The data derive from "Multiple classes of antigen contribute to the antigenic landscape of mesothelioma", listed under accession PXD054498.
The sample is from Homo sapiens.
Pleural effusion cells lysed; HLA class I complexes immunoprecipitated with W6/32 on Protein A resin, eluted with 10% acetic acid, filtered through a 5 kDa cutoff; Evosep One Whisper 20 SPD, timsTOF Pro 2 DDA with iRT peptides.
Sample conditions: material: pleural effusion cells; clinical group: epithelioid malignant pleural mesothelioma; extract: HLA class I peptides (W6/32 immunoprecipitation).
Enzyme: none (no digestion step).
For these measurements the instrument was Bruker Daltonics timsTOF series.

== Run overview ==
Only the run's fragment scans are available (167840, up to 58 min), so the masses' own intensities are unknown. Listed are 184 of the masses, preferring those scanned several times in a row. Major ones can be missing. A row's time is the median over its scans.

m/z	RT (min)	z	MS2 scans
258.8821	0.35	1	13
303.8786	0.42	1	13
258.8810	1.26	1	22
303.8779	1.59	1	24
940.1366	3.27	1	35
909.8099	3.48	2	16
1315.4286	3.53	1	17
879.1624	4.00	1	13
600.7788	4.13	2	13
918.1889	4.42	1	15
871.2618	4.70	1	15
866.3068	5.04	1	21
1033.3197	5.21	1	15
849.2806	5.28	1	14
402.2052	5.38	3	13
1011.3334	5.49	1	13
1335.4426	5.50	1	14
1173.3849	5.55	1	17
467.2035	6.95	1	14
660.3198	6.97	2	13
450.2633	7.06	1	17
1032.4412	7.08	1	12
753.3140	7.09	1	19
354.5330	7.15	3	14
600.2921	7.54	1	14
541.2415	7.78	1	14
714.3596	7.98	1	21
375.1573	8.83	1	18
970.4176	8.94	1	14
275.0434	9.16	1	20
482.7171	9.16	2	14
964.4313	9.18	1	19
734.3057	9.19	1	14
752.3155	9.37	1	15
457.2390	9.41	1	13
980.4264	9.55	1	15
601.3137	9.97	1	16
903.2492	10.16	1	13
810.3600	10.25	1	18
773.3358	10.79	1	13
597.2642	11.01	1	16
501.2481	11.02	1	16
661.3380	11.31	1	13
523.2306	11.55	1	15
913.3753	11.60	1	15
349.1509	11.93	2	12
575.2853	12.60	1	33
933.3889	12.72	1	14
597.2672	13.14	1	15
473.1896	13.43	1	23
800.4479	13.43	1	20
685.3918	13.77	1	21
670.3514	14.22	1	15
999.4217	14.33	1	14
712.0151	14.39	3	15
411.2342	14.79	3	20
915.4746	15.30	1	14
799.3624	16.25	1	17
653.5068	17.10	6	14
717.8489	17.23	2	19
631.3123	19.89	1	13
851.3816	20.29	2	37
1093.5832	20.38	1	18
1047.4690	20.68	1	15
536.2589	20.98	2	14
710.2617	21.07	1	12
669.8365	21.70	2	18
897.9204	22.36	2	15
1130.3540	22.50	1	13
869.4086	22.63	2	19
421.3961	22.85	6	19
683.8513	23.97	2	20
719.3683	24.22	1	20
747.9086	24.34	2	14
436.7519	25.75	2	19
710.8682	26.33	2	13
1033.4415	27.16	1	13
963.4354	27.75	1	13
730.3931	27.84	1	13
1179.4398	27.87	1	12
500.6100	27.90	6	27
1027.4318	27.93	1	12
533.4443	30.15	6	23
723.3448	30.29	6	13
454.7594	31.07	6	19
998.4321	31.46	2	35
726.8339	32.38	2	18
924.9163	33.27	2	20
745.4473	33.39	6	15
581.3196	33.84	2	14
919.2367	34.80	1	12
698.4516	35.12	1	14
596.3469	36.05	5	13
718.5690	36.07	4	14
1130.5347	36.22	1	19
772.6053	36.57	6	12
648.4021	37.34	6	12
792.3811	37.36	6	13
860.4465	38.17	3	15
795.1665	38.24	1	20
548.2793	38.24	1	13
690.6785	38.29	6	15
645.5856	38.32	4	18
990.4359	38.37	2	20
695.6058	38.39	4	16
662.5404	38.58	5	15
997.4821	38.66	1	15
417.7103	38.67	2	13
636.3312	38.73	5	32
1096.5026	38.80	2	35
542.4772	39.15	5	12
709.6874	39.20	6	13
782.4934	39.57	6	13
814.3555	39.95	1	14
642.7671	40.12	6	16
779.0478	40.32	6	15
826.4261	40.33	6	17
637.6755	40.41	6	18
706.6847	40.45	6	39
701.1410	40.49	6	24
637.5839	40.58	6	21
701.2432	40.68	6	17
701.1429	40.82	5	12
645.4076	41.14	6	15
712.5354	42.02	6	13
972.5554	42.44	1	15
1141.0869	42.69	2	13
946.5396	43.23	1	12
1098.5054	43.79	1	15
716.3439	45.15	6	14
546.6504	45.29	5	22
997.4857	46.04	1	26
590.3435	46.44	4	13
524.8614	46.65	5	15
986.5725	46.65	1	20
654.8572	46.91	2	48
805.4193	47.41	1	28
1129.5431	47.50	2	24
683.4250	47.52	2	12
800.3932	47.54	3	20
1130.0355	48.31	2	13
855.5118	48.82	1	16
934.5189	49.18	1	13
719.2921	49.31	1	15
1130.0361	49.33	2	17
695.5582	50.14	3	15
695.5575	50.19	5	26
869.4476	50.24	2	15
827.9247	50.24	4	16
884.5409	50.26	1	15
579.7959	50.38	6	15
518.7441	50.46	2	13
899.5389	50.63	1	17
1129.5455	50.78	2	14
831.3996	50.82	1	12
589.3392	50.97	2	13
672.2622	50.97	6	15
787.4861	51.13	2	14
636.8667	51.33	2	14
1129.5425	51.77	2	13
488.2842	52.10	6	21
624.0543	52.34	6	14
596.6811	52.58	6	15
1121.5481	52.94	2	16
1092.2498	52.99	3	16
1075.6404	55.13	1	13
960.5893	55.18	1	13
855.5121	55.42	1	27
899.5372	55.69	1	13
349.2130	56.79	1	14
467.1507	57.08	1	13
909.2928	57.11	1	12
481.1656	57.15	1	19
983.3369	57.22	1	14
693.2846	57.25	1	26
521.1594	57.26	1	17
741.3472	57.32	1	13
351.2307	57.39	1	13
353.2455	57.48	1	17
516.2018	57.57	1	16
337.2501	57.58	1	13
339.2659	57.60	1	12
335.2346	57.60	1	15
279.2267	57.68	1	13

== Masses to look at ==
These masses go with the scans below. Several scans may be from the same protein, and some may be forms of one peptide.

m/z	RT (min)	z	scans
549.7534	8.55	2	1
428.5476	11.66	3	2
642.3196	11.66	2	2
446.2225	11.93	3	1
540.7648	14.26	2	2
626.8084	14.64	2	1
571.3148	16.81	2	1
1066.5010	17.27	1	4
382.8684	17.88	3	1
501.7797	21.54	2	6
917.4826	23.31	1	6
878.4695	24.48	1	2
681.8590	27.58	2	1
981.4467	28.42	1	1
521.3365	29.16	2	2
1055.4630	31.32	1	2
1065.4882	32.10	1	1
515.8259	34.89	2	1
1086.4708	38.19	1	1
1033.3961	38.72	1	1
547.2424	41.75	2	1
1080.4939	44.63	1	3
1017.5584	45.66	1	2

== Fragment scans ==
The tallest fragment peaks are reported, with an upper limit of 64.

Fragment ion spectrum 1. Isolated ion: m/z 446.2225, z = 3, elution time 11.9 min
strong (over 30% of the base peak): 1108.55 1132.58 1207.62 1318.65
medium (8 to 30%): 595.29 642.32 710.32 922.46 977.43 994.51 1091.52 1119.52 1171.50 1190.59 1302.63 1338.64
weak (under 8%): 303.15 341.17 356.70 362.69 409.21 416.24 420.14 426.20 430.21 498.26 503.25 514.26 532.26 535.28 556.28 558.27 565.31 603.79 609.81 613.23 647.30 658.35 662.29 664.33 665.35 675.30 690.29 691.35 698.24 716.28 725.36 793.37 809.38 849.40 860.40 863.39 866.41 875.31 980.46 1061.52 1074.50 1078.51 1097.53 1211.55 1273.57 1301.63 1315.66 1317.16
Plausible peptides:
* EVNKRDYRAW 0.90
Annotation:
- y8, 1108.55
- y9, 1207.62
- b9, 1132.58
- y8-NH3, 1091.52
- y7, 994.51
- y4, 595.29
- y9-NH3, 1190.59
- y5, 710.32
- y6, 866.41
- int NKRD, 514.26
- b8, 1061.52
- b9-NH3^2, 558.27
- b6-H2O^2, 362.69
- y6-NH3, 849.40
- b6-NH3, 725.36

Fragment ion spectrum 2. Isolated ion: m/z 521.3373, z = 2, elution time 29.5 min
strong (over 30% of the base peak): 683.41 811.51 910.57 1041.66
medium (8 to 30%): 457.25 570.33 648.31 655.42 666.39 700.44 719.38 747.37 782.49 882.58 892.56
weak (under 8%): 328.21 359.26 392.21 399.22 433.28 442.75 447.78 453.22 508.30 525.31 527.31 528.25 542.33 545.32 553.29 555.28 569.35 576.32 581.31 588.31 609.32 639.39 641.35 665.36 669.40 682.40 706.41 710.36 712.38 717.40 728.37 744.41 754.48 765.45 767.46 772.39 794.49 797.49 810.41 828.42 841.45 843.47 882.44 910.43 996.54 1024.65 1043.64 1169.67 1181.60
Plausible peptides:
* KRGDILKVL 0.99
Annotation:
- b6, 683.41
- b7, 811.51
- parent, 1041.66
- b8, 910.57
- y6, 700.44
- a6, 655.42
- b5, 570.33
- b4, 457.25
- b8-H2O, 892.56
- b6-NH3, 666.39
- a8, 882.58
- y3, 359.26
- b7-NH3, 794.49
- b5-NH3, 553.29
- a5, 542.33
- int GDIL, 399.22

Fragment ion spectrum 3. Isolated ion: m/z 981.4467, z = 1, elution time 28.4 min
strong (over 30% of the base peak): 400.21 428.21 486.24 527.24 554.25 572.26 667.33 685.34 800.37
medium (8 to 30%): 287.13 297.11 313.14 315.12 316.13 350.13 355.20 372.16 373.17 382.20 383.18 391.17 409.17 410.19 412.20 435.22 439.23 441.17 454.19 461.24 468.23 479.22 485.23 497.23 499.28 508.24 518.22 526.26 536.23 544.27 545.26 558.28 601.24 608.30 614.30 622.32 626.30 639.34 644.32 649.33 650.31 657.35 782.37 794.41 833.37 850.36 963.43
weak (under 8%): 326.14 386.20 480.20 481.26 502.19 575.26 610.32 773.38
Plausible peptides:
* GEGAIGSLDY 0.99
Annotation:
- y6, 667.33
- y5, 554.25
- b7, 572.26
- b5, 428.21
- b8, 685.34
- a5, 400.21
- b9, 800.37
- b9-H2O, 782.37
- int GSLD, 373.17
- parent-H2O, 963.43
- a7, 544.27
- y4, 497.23
- b4, 315.12
- a8, 657.35
- y2, 297.11
- y3, 410.19
- y4-H2O, 479.22
- y6-H2O, 649.33
- y5-H2O, 536.23
- a4, 287.13
- b6, 485.23

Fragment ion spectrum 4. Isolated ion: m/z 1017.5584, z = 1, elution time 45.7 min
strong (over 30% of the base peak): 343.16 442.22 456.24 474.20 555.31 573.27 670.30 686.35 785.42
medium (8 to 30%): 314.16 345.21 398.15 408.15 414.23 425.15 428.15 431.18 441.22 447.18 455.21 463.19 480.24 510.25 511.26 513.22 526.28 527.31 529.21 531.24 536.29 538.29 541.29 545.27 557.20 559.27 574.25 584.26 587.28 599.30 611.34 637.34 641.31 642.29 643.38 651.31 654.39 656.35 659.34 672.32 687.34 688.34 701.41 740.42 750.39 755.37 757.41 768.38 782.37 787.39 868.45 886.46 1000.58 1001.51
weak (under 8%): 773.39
Plausible peptides:
* IVDQVMVTL 0.99
Annotation:
- b6, 686.35
- b5, 555.31
- b4, 456.24
- int VDQV, 442.22
- b7, 785.42
- int DQVM, 474.20
- int VDQ, 343.16
- a5, 527.31
- b8, 886.46
- y7-H2O, 787.39
- b8-H2O, 868.45

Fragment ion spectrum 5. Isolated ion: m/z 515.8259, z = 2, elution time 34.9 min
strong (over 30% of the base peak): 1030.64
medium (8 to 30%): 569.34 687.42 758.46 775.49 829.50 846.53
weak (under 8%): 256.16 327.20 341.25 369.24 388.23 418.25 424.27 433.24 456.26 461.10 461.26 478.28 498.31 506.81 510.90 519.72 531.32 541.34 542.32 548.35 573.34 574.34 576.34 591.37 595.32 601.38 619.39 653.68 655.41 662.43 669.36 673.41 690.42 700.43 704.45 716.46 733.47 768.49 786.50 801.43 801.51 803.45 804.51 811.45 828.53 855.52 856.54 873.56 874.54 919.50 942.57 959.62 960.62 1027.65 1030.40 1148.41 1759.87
Plausible peptides:
* ALAALIFRR 0.99
Annotation:
- parent, 1030.64
- y7-NH3, 829.50
- y7, 846.53
- y5-NH3, 687.42
- y6-NH3, 758.46
- y6, 775.49
- y5, 704.45
- y4, 591.37
- y4-NH3, 574.34
- y3-NH3, 461.26
- b8, 856.54
- a8, 828.53
- y8, 959.62
- b3, 256.16
- parent-H2O^2, 506.81
- y8-NH3, 942.57
- b4, 327.20
- y3, 478.28
- b7, 700.43
- int LAAL, 369.24

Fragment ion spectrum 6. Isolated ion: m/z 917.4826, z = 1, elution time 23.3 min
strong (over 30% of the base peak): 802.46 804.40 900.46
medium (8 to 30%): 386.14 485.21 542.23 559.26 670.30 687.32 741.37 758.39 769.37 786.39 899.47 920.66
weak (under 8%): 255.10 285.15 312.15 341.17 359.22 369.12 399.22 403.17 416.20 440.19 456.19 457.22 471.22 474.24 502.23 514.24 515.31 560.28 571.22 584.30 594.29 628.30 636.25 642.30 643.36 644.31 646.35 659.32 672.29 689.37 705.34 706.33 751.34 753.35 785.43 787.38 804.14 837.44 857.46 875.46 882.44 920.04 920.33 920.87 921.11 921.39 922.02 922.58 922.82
Plausible peptides:
* DRMVGQVL 0.99
Annotation:
- y7, 802.46
- parent-NH3, 900.46
- b6-NH3, 670.30
- b7, 786.39
- a7, 758.39
- b5, 559.26
- b4-NH3, 485.21
- b5-NH3, 542.23
- parent-H2O, 899.47
- b6, 687.32
- b7-NH3, 769.37
- a6, 659.32
- y7-NH3, 785.43
- y5, 515.31
- y6, 646.35
- b4, 502.23
- int VGQ, 285.15
- int MVGQ, 416.20
- a4, 474.24
- y3, 359.22
- b3, 403.17
- y4-NH3, 399.22

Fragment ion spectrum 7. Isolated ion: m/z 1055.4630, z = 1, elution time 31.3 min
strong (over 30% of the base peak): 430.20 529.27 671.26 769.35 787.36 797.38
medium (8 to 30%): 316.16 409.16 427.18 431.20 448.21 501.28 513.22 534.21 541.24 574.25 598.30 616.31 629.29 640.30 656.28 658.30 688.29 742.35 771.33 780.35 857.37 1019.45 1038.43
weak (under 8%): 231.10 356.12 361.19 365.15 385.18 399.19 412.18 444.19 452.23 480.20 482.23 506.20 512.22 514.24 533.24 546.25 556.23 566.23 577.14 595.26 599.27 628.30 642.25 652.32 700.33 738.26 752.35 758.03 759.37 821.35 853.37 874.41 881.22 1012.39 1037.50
Plausible peptides:
* EEPAFNVSY 0.99
Annotation:
- y7, 797.38
- b7, 787.36
- int PAFNV, 529.27
- b7-H2O, 769.35
- b6-NH3, 671.26
- int PAFN, 430.20
- b6, 688.29
- b5, 574.25
- b4, 427.18
- y5, 629.29
- b8-NH3, 857.37
- int PAFNVS, 616.31
- y7-NH3, 780.35
- int FNVS, 448.21
- parent-NH3, 1038.43
- int PAF, 316.16
- a7, 759.37
- a4, 399.19
- b5-H2O, 556.23
- b8, 874.41
- a5, 546.25
- y6, 700.33
- a2, 231.10
- int FNV, 361.19
- y4, 482.23

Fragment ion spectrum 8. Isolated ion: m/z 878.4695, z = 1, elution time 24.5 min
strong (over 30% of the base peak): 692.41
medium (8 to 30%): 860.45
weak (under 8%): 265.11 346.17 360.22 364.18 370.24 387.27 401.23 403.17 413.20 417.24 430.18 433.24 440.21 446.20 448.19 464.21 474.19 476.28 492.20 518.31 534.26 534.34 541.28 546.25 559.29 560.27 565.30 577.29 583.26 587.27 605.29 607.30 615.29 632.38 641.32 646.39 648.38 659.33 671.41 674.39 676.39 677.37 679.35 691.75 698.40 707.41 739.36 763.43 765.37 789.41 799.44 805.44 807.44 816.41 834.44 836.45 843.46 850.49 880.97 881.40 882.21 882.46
Plausible peptides:
* ADGTFLVR 0.99
Annotation:
- y6, 692.41
- parent-H2O, 860.45
- b6-H2O, 587.27
- y6-H2O, 674.39
- a6, 577.29
- b5-H2O, 474.19
- y4, 534.34
- int FLV, 360.22
- y3, 387.27
- b6, 605.29
- y7, 807.44

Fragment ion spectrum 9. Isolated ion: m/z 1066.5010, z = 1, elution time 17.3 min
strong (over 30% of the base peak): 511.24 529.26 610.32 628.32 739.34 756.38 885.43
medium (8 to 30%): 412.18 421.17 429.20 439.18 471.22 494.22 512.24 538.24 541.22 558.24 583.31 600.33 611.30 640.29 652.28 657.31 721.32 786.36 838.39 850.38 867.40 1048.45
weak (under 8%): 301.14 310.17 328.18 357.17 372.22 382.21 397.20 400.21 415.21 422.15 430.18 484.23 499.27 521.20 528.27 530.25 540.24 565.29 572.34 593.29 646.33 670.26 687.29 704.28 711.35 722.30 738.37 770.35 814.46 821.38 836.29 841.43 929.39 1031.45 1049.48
Plausible peptides:
* EVVSNVQEY 0.99
Annotation:
- b6, 628.32
- b6-H2O, 610.32
- b5, 529.26
- b8, 885.43
- b7, 756.38
- b5-H2O, 511.24
- y3, 439.18
- b6-NH3, 611.30
- a6, 600.33
- y7, 838.39
- b5-NH3, 512.24
- b8-H2O, 867.40
- y3-H2O, 421.17
- y6-H2O, 721.32
- y5, 652.28
- y4, 538.24
- int SNVQ, 429.20
- int NVQE, 471.22
- int VSN, 301.14
- parent-NH3, 1049.48
- int VVSN, 400.21
- b3, 328.18
- y6-NH3, 722.30
- y7-NH3, 821.38
- b5 iso1, 530.25
- b7-H2O, 738.37
- b4-H2O, 397.20
- int VQE, 357.17
- b4, 415.21

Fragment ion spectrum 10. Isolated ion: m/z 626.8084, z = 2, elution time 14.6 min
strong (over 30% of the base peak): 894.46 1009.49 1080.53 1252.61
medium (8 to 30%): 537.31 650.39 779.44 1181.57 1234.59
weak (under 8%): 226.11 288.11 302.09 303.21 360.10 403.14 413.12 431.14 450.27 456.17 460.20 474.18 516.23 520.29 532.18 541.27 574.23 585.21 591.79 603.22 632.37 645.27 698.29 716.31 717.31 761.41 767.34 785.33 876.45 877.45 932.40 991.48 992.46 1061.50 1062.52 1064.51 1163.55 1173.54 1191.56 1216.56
Plausible peptides:
* ATADDELSFKR 0.99
Annotation:
- parent, 1252.61
- y9, 1080.53
- y8, 1009.49
- y7, 894.46
- y10, 1181.57
- y5, 650.39
- y4, 537.31
- y6, 779.44
- y3, 450.27
- y10-H2O, 1163.55
- y9-H2O, 1062.52
- y6-H2O, 761.41
- y8-NH3, 992.46
- y8-H2O, 991.48
- int TADD, 403.14
- int ADDE, 431.14
- y7-NH3, 877.45
- b6, 603.22
- b5, 474.18
- y2, 303.21
- b6-H2O, 585.21
- int ADD, 302.09
- y4-NH3, 520.29
- b7-H2O, 698.29
- int TAD, 288.11
- b3-H2O, 226.11
- b5-H2O, 456.17
- b7, 716.31
- b9-H2O, 932.40
- int DDE, 360.10
- b8-H2O, 785.33
- y7-H2O, 876.45

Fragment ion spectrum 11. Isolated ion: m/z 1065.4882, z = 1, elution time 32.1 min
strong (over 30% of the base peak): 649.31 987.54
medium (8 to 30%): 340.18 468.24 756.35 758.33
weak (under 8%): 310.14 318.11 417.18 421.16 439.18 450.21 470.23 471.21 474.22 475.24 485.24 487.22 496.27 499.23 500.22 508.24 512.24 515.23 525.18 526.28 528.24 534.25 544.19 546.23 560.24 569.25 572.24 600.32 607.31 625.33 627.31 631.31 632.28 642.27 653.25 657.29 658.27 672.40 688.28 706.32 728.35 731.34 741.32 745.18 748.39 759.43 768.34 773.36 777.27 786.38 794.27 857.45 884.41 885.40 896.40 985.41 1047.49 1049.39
Plausible peptides:
* MEGVPLEQY 0.99
Annotation:
- y5, 649.31
- int PLEQ, 468.24
- b7, 756.35
- int PLE, 340.18
- y5-NH3, 632.28
- a7, 728.35
- b6, 627.31
- y6, 748.39
- y4-H2O, 534.25
- b3, 318.11
- y5-H2O, 631.31
- b8, 884.41
- y6-NH3, 731.34
- b4, 417.18
- parent-H2O, 1047.49
- y2, 310.14
- y3, 439.18

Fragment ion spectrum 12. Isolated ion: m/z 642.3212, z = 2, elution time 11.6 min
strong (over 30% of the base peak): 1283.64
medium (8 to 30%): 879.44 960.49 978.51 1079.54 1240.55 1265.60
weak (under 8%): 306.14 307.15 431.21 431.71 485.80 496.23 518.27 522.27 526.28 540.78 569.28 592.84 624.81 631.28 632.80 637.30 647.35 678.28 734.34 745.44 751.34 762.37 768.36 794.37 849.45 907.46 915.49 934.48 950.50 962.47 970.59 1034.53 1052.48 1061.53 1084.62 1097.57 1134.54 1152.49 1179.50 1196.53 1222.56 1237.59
Plausible peptides:
* EVRHDNKVTW 0.99
Annotation:
- parent, 1283.64
- b8, 978.51
- b7, 879.44
- b8-H2O, 960.49
- b9-H2O, 1061.53
- b6, 751.34
- a8, 950.50
- b5, 637.30
- y5, 647.35
- b7-NH3^2, 431.71
- b7-H2O^2, 431.21
- b4, 522.27
- y6, 762.37

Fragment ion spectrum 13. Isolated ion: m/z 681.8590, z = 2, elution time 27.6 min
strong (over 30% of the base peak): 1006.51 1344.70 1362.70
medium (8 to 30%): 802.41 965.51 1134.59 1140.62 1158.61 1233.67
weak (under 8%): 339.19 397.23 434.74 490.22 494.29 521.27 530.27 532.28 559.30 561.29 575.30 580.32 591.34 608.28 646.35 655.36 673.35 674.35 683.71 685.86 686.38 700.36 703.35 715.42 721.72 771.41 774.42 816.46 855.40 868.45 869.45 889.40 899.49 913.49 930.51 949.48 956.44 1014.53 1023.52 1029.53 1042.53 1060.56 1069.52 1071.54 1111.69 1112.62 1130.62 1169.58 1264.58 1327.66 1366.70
Plausible peptides:
* EVKGFVRENVW 0.99
Annotation:
- parent, 1362.70
- y8, 1006.51
- y9, 1134.59
- b10-H2O, 1140.62
- y6, 802.41
- y10, 1233.67
- b10, 1158.61
- y5, 703.35
- y7, 949.48
- a10, 1130.62
- b9-NH3, 1042.53
- b9^2, 530.27
- int FVRE, 532.28
- y9-NH3^2, 559.30
- parent-NH3^2, 673.35
- b9-H2O^2, 521.27
- b7, 816.46
Probable second peptide in the scan: SYPARVPPPPPIA, 2+, precursor 681.38. Ions: y5 494.29, y6 591.34, b6 674.35, b7 771.41, b8 868.45, b9 965.51

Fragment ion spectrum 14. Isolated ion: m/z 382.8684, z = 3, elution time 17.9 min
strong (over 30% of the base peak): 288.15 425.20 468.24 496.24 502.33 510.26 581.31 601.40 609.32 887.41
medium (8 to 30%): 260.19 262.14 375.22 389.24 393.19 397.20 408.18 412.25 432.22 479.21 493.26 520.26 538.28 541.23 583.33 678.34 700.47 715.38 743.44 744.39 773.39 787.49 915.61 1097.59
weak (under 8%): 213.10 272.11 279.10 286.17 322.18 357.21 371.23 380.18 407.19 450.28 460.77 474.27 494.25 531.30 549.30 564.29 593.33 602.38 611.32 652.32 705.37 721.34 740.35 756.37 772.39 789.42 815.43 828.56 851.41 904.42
Plausible peptides:
* MRHAIYDKL 0.99
Annotation:
- b4, 496.24
- b3, 425.20
- a4, 468.24
- b5, 609.32
- b7, 887.41
- b2, 288.15
- y4, 538.28
- b3-NH3, 408.18
- y3, 375.22
- a6, 744.39
- y2, 260.19
- y4-H2O, 520.26
- a3, 397.20
- b4-NH3, 479.21
- b3-H2O, 407.19
- y3-H2O, 357.21
- b3^2, 213.10
- b6, 772.39
- int HAI, 322.18
- y6-NH3, 705.37

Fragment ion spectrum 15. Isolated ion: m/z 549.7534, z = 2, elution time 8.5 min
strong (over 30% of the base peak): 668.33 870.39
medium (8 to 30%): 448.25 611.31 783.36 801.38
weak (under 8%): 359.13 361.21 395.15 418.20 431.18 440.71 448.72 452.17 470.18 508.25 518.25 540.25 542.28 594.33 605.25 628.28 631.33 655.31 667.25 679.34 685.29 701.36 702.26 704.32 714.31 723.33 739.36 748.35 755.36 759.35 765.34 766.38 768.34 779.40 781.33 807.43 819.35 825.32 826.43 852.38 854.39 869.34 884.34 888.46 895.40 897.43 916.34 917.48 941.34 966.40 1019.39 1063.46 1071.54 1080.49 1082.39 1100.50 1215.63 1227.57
Plausible peptides:
* EVSDGYSVSR 0.99
Annotation:
- y8, 870.39
- y6, 668.33
- y7, 783.36
- y4, 448.25
- y5, 611.31
- y8-H2O, 852.38
- b5-H2O, 470.18
- y7-H2O, 765.34
- b4, 431.18
- b8-H2O, 819.35
- y3, 361.21

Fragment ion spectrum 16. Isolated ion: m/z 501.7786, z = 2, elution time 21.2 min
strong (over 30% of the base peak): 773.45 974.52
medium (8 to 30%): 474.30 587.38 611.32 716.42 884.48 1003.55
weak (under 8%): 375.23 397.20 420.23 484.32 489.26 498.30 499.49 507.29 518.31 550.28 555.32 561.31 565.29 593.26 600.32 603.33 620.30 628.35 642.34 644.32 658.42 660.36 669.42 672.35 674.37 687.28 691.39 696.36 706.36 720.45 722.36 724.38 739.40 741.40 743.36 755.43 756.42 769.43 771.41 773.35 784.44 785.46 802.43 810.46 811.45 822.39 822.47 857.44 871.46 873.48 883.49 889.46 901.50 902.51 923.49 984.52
Plausible peptides:
* TQGELVRSL 0.99
Annotation:
- y7, 773.45
- y5, 587.38
- y8-NH3, 884.48
- y6, 716.42
- y4, 474.30
- y8-H2O, 883.49
- y3, 375.23
- b7, 784.44
- y7-NH3, 756.42
- y8, 901.50
- y7-H2O, 755.43
- int ELVR, 498.30
- b8, 871.46

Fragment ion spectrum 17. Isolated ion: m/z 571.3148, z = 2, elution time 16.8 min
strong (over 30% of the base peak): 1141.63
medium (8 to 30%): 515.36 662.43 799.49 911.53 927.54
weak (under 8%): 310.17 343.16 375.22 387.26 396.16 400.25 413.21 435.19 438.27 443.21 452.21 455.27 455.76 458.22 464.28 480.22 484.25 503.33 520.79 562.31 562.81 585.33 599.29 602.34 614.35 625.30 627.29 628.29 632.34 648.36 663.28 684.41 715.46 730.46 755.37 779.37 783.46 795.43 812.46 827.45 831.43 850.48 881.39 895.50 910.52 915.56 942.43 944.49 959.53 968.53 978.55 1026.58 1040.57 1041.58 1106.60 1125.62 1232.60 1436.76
Plausible peptides:
* DVQHFKVLR 0.90
Annotation:
- parent, 1141.63
- y6, 799.49
- y5, 662.43
- y7, 927.54
- y4, 515.36
- parent-NH3^2, 562.81
- y7-NH3^2, 455.76
- y7^2, 464.28
- parent-H2O^2, 562.31
- y7-NH3, 910.52
- y3, 387.26
- a5, 599.29
- b3, 343.16
- b5, 627.29
- b6, 755.37
- y6^2, 400.25
- b4, 480.22

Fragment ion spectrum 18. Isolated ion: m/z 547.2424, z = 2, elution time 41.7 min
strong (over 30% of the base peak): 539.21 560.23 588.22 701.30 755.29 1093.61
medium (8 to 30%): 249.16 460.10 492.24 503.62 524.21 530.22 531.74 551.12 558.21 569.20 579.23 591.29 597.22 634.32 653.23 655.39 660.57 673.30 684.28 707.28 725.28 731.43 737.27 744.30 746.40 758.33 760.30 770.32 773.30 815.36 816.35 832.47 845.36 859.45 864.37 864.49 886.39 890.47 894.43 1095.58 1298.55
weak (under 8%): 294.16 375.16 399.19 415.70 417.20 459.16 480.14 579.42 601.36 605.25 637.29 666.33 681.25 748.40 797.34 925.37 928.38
Plausible peptides: no confident match

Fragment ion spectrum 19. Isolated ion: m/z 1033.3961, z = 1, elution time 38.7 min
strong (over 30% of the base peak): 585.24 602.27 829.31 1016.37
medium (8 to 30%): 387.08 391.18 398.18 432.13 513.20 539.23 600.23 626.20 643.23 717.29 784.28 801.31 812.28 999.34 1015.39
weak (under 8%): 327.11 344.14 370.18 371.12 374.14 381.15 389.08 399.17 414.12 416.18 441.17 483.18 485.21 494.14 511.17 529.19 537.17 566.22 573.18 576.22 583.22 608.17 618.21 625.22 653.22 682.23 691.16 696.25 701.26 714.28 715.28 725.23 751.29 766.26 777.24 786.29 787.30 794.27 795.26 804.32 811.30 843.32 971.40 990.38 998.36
Plausible peptides:
* DNSDPNWW 0.99
Annotation:
- y4, 602.27
- b7, 829.31
- parent-NH3, 1016.37
- y4-NH3, 585.24
- b6, 643.23
- int PNW, 398.18
- b7-NH3, 812.28
- a7, 801.31
- int DPNW, 513.20
- b6-NH3, 626.20
- y2, 391.18
- b4, 432.13
- parent-H2O, 1015.39
- y5, 717.29
- y6-NH3, 787.30
- b5, 529.19
- b7-H2O, 811.30
- b4-H2O, 414.12
- b6-H2O, 625.22
- b5-H2O, 511.17
- y6-H2O, 786.29
- int PNW iso1, 399.17
- y6, 804.32

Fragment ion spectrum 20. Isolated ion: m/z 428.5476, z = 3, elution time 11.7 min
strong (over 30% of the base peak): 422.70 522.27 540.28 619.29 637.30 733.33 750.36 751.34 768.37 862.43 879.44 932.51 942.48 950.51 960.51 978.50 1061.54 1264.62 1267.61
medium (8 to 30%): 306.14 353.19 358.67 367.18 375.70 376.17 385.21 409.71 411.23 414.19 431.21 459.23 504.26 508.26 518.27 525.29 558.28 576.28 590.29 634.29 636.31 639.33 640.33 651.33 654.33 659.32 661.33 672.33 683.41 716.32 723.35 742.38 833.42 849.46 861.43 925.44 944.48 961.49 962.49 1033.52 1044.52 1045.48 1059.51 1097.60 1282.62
Same neutral mass as scan 12, in a different charge state and at about the same time. Recurring here: scan 12's b4, b5, b6, b7 and b8.
Plausible peptides:
* EVRHDNKVTW 0.99
Annotation:
- b6, 751.34
- b7-NH3, 862.43
- b8-H2O, 960.51
- b8, 978.50
- b5, 637.30
- b7, 879.44
- b6-H2O, 733.33
- b5-H2O, 619.29
- a8, 950.51
- b9-H2O, 1061.54
- b4, 522.27
- b9^2, 540.28
- b6-H2O^2, 367.18
- b7-H2O, 861.43
- b7-H2O^2, 431.21
- b3, 385.21
- b4-H2O, 504.26
- y2, 306.14
- int VRHD, 508.26
- b6^2, 376.17
- b8-NH3, 961.49
- a6, 723.35

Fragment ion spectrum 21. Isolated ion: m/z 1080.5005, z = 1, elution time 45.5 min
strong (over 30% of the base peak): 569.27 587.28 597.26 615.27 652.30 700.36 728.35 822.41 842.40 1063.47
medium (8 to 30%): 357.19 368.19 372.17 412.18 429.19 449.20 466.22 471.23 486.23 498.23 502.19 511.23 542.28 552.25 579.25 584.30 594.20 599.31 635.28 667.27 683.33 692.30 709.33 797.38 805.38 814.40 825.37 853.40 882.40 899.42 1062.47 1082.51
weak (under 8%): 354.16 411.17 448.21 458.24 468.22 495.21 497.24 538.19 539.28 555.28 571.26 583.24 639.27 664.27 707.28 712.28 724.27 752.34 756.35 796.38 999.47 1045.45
Plausible peptides:
* EEIGWLNGY 0.99
Annotation:
- b6, 728.35
- b5, 615.27
- a5, 587.28
- b5-H2O, 597.26
- a6, 700.36
- parent-NH3, 1063.47
- y7, 822.41
- y5, 652.30
- b7, 842.40
- y6, 709.33
- y6-NH3, 692.30
- b8, 899.42
- b7-NH3, 825.37
- b8-NH3, 882.40
- int EIGW, 486.23
- int IGW, 357.19
- b4, 429.19
- y5-NH3, 635.28
- int GWLN, 471.23
- y4, 466.22
- y4-NH3, 449.20
- parent-H2O, 1062.47
- b3, 372.17
- a7, 814.40
- y7-NH3, 805.38
- y4-H2O, 448.21

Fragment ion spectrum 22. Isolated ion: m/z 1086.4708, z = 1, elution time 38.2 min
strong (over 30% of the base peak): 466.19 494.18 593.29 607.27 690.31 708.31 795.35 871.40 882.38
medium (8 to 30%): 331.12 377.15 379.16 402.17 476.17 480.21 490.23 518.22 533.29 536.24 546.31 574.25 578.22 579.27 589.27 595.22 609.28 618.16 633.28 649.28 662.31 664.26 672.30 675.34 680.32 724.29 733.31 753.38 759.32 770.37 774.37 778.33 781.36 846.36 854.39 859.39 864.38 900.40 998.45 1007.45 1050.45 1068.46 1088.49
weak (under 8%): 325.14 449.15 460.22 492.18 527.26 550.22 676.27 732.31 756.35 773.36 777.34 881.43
Plausible peptides:
* DASGYLTSSW 0.99
Annotation:
- b7, 708.31
- b5, 494.18
- b6, 607.27
- b8, 795.35
- b7-H2O, 690.31
- y5, 593.29
- b9, 882.38
- a5, 466.19
- b9-H2O, 864.38
- a7, 680.32
- parent-H2O, 1068.46
- y4, 480.21
- a6, 579.27
- b5-H2O, 476.17
- y8, 900.40
- a9, 854.39
- b4, 331.12
- y3, 379.16
- y6, 756.35
- b8-H2O, 777.34

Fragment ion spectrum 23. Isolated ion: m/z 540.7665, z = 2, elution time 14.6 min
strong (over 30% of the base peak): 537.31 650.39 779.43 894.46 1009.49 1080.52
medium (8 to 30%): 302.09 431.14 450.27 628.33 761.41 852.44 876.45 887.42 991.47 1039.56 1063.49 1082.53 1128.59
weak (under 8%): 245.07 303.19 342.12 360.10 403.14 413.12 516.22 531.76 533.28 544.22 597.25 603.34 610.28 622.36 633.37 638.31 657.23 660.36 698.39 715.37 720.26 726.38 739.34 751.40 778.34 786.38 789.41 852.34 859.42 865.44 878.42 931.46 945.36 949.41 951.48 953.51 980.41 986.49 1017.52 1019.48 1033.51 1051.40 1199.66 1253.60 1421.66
Compared with scan 10, this peptide measures about 172.08 Da lighter. The peaks in common include that scan's y3, y4, y5, y6, y7 and y8. Shifted by that mass: that scan's b5 to 302.09 (b3 here), b6 to 431.14 (b4 here), b7 to 544.22 (b5 here).
Plausible peptides:
* ADDELSFKR 0.99
Annotation:
- y4, 537.31
- parent, 1080.52
- y5, 650.39
- y7, 894.46
- y8, 1009.49
- y6, 779.43
- y6-H2O, 761.41
- y3, 450.27
- b4, 431.14
- b3, 302.09
- y7-H2O, 876.45
- y8-H2O, 991.47
- parent-H2O^2, 531.76
- a4, 403.14
- y5-NH3, 633.37
- b5, 544.22
- int DDE, 360.10
- b4-H2O, 413.12
- int DE, 245.07

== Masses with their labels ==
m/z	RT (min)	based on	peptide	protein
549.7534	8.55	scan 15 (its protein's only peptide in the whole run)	EVSDGYSVSR	TRBV10-1 (or a close relative) (rests on one peptide)
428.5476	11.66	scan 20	EVRHDNKVTW	TOP1
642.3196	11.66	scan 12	EVRHDNKVTW	TOP1
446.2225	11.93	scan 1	EVNKRDYRAW	CDC23
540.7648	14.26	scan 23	ADDELSFKR	GRB2
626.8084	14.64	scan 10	ATADDELSFKR	GRB2
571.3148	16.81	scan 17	DVQHFKVLR	GRB2
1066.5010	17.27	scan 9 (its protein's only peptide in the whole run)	EVVSNVQEY	COQ10A (rests on one peptide)
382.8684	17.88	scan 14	MRHAIYDKL	POLR2B
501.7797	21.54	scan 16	TQGELVRSL	WARS1
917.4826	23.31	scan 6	DRMVGQVL	EIF2S3
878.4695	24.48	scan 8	ADGTFLVR	PIK3R1
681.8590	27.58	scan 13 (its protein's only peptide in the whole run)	EVKGFVRENVW	GRINA (rests on one peptide)
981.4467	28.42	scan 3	GEGAIGSLDY	UBE2J1
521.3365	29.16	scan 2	KRGDILKVL	GRB2
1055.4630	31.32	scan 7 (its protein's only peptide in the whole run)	EEPAFNVSY	VOPP1 (rests on one peptide)
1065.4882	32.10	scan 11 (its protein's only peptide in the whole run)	MEGVPLEQY	INO80B (rests on one peptide)
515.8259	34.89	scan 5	ALAALIFRR	UBE2J1
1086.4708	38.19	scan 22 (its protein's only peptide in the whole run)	DASGYLTSSW	F2R (rests on one peptide)
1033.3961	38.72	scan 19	DNSDPNWW	GRB2
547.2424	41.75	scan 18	unlabelled	-
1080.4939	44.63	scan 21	EEIGWLNGY	PIK3R1
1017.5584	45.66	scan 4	IVDQVMVTL	POLR2B

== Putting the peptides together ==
- Scans 2, 10, 17, 19 and 23: 5 peptides of Growth factor receptor-bound protein 2 (GRB2, P62993). These scans cover residues 11-28, 104-112 and 187-194 of its 217 residues.
- Scans 3 and 5: 2 peptides of Ubiquitin-conjugating enzyme E2 J1 (UBE2J1, Q9Y385). These scans cover residues 123-132 and 297-305 of its 318 residues.
- Scans 4 and 14: 2 peptides of DNA-directed RNA polymerase II subunit RPB2 (POLR2B, P30876). These scans cover residues 840-848 and 903-911 of its 1174 residues.
- Scans 8 and 21: 2 peptides of Phosphatidylinositol 3-kinase regulatory subunit alpha (PIK3R1, P27986). These scans cover residues 51-59 and 351-358 of its 724 residues.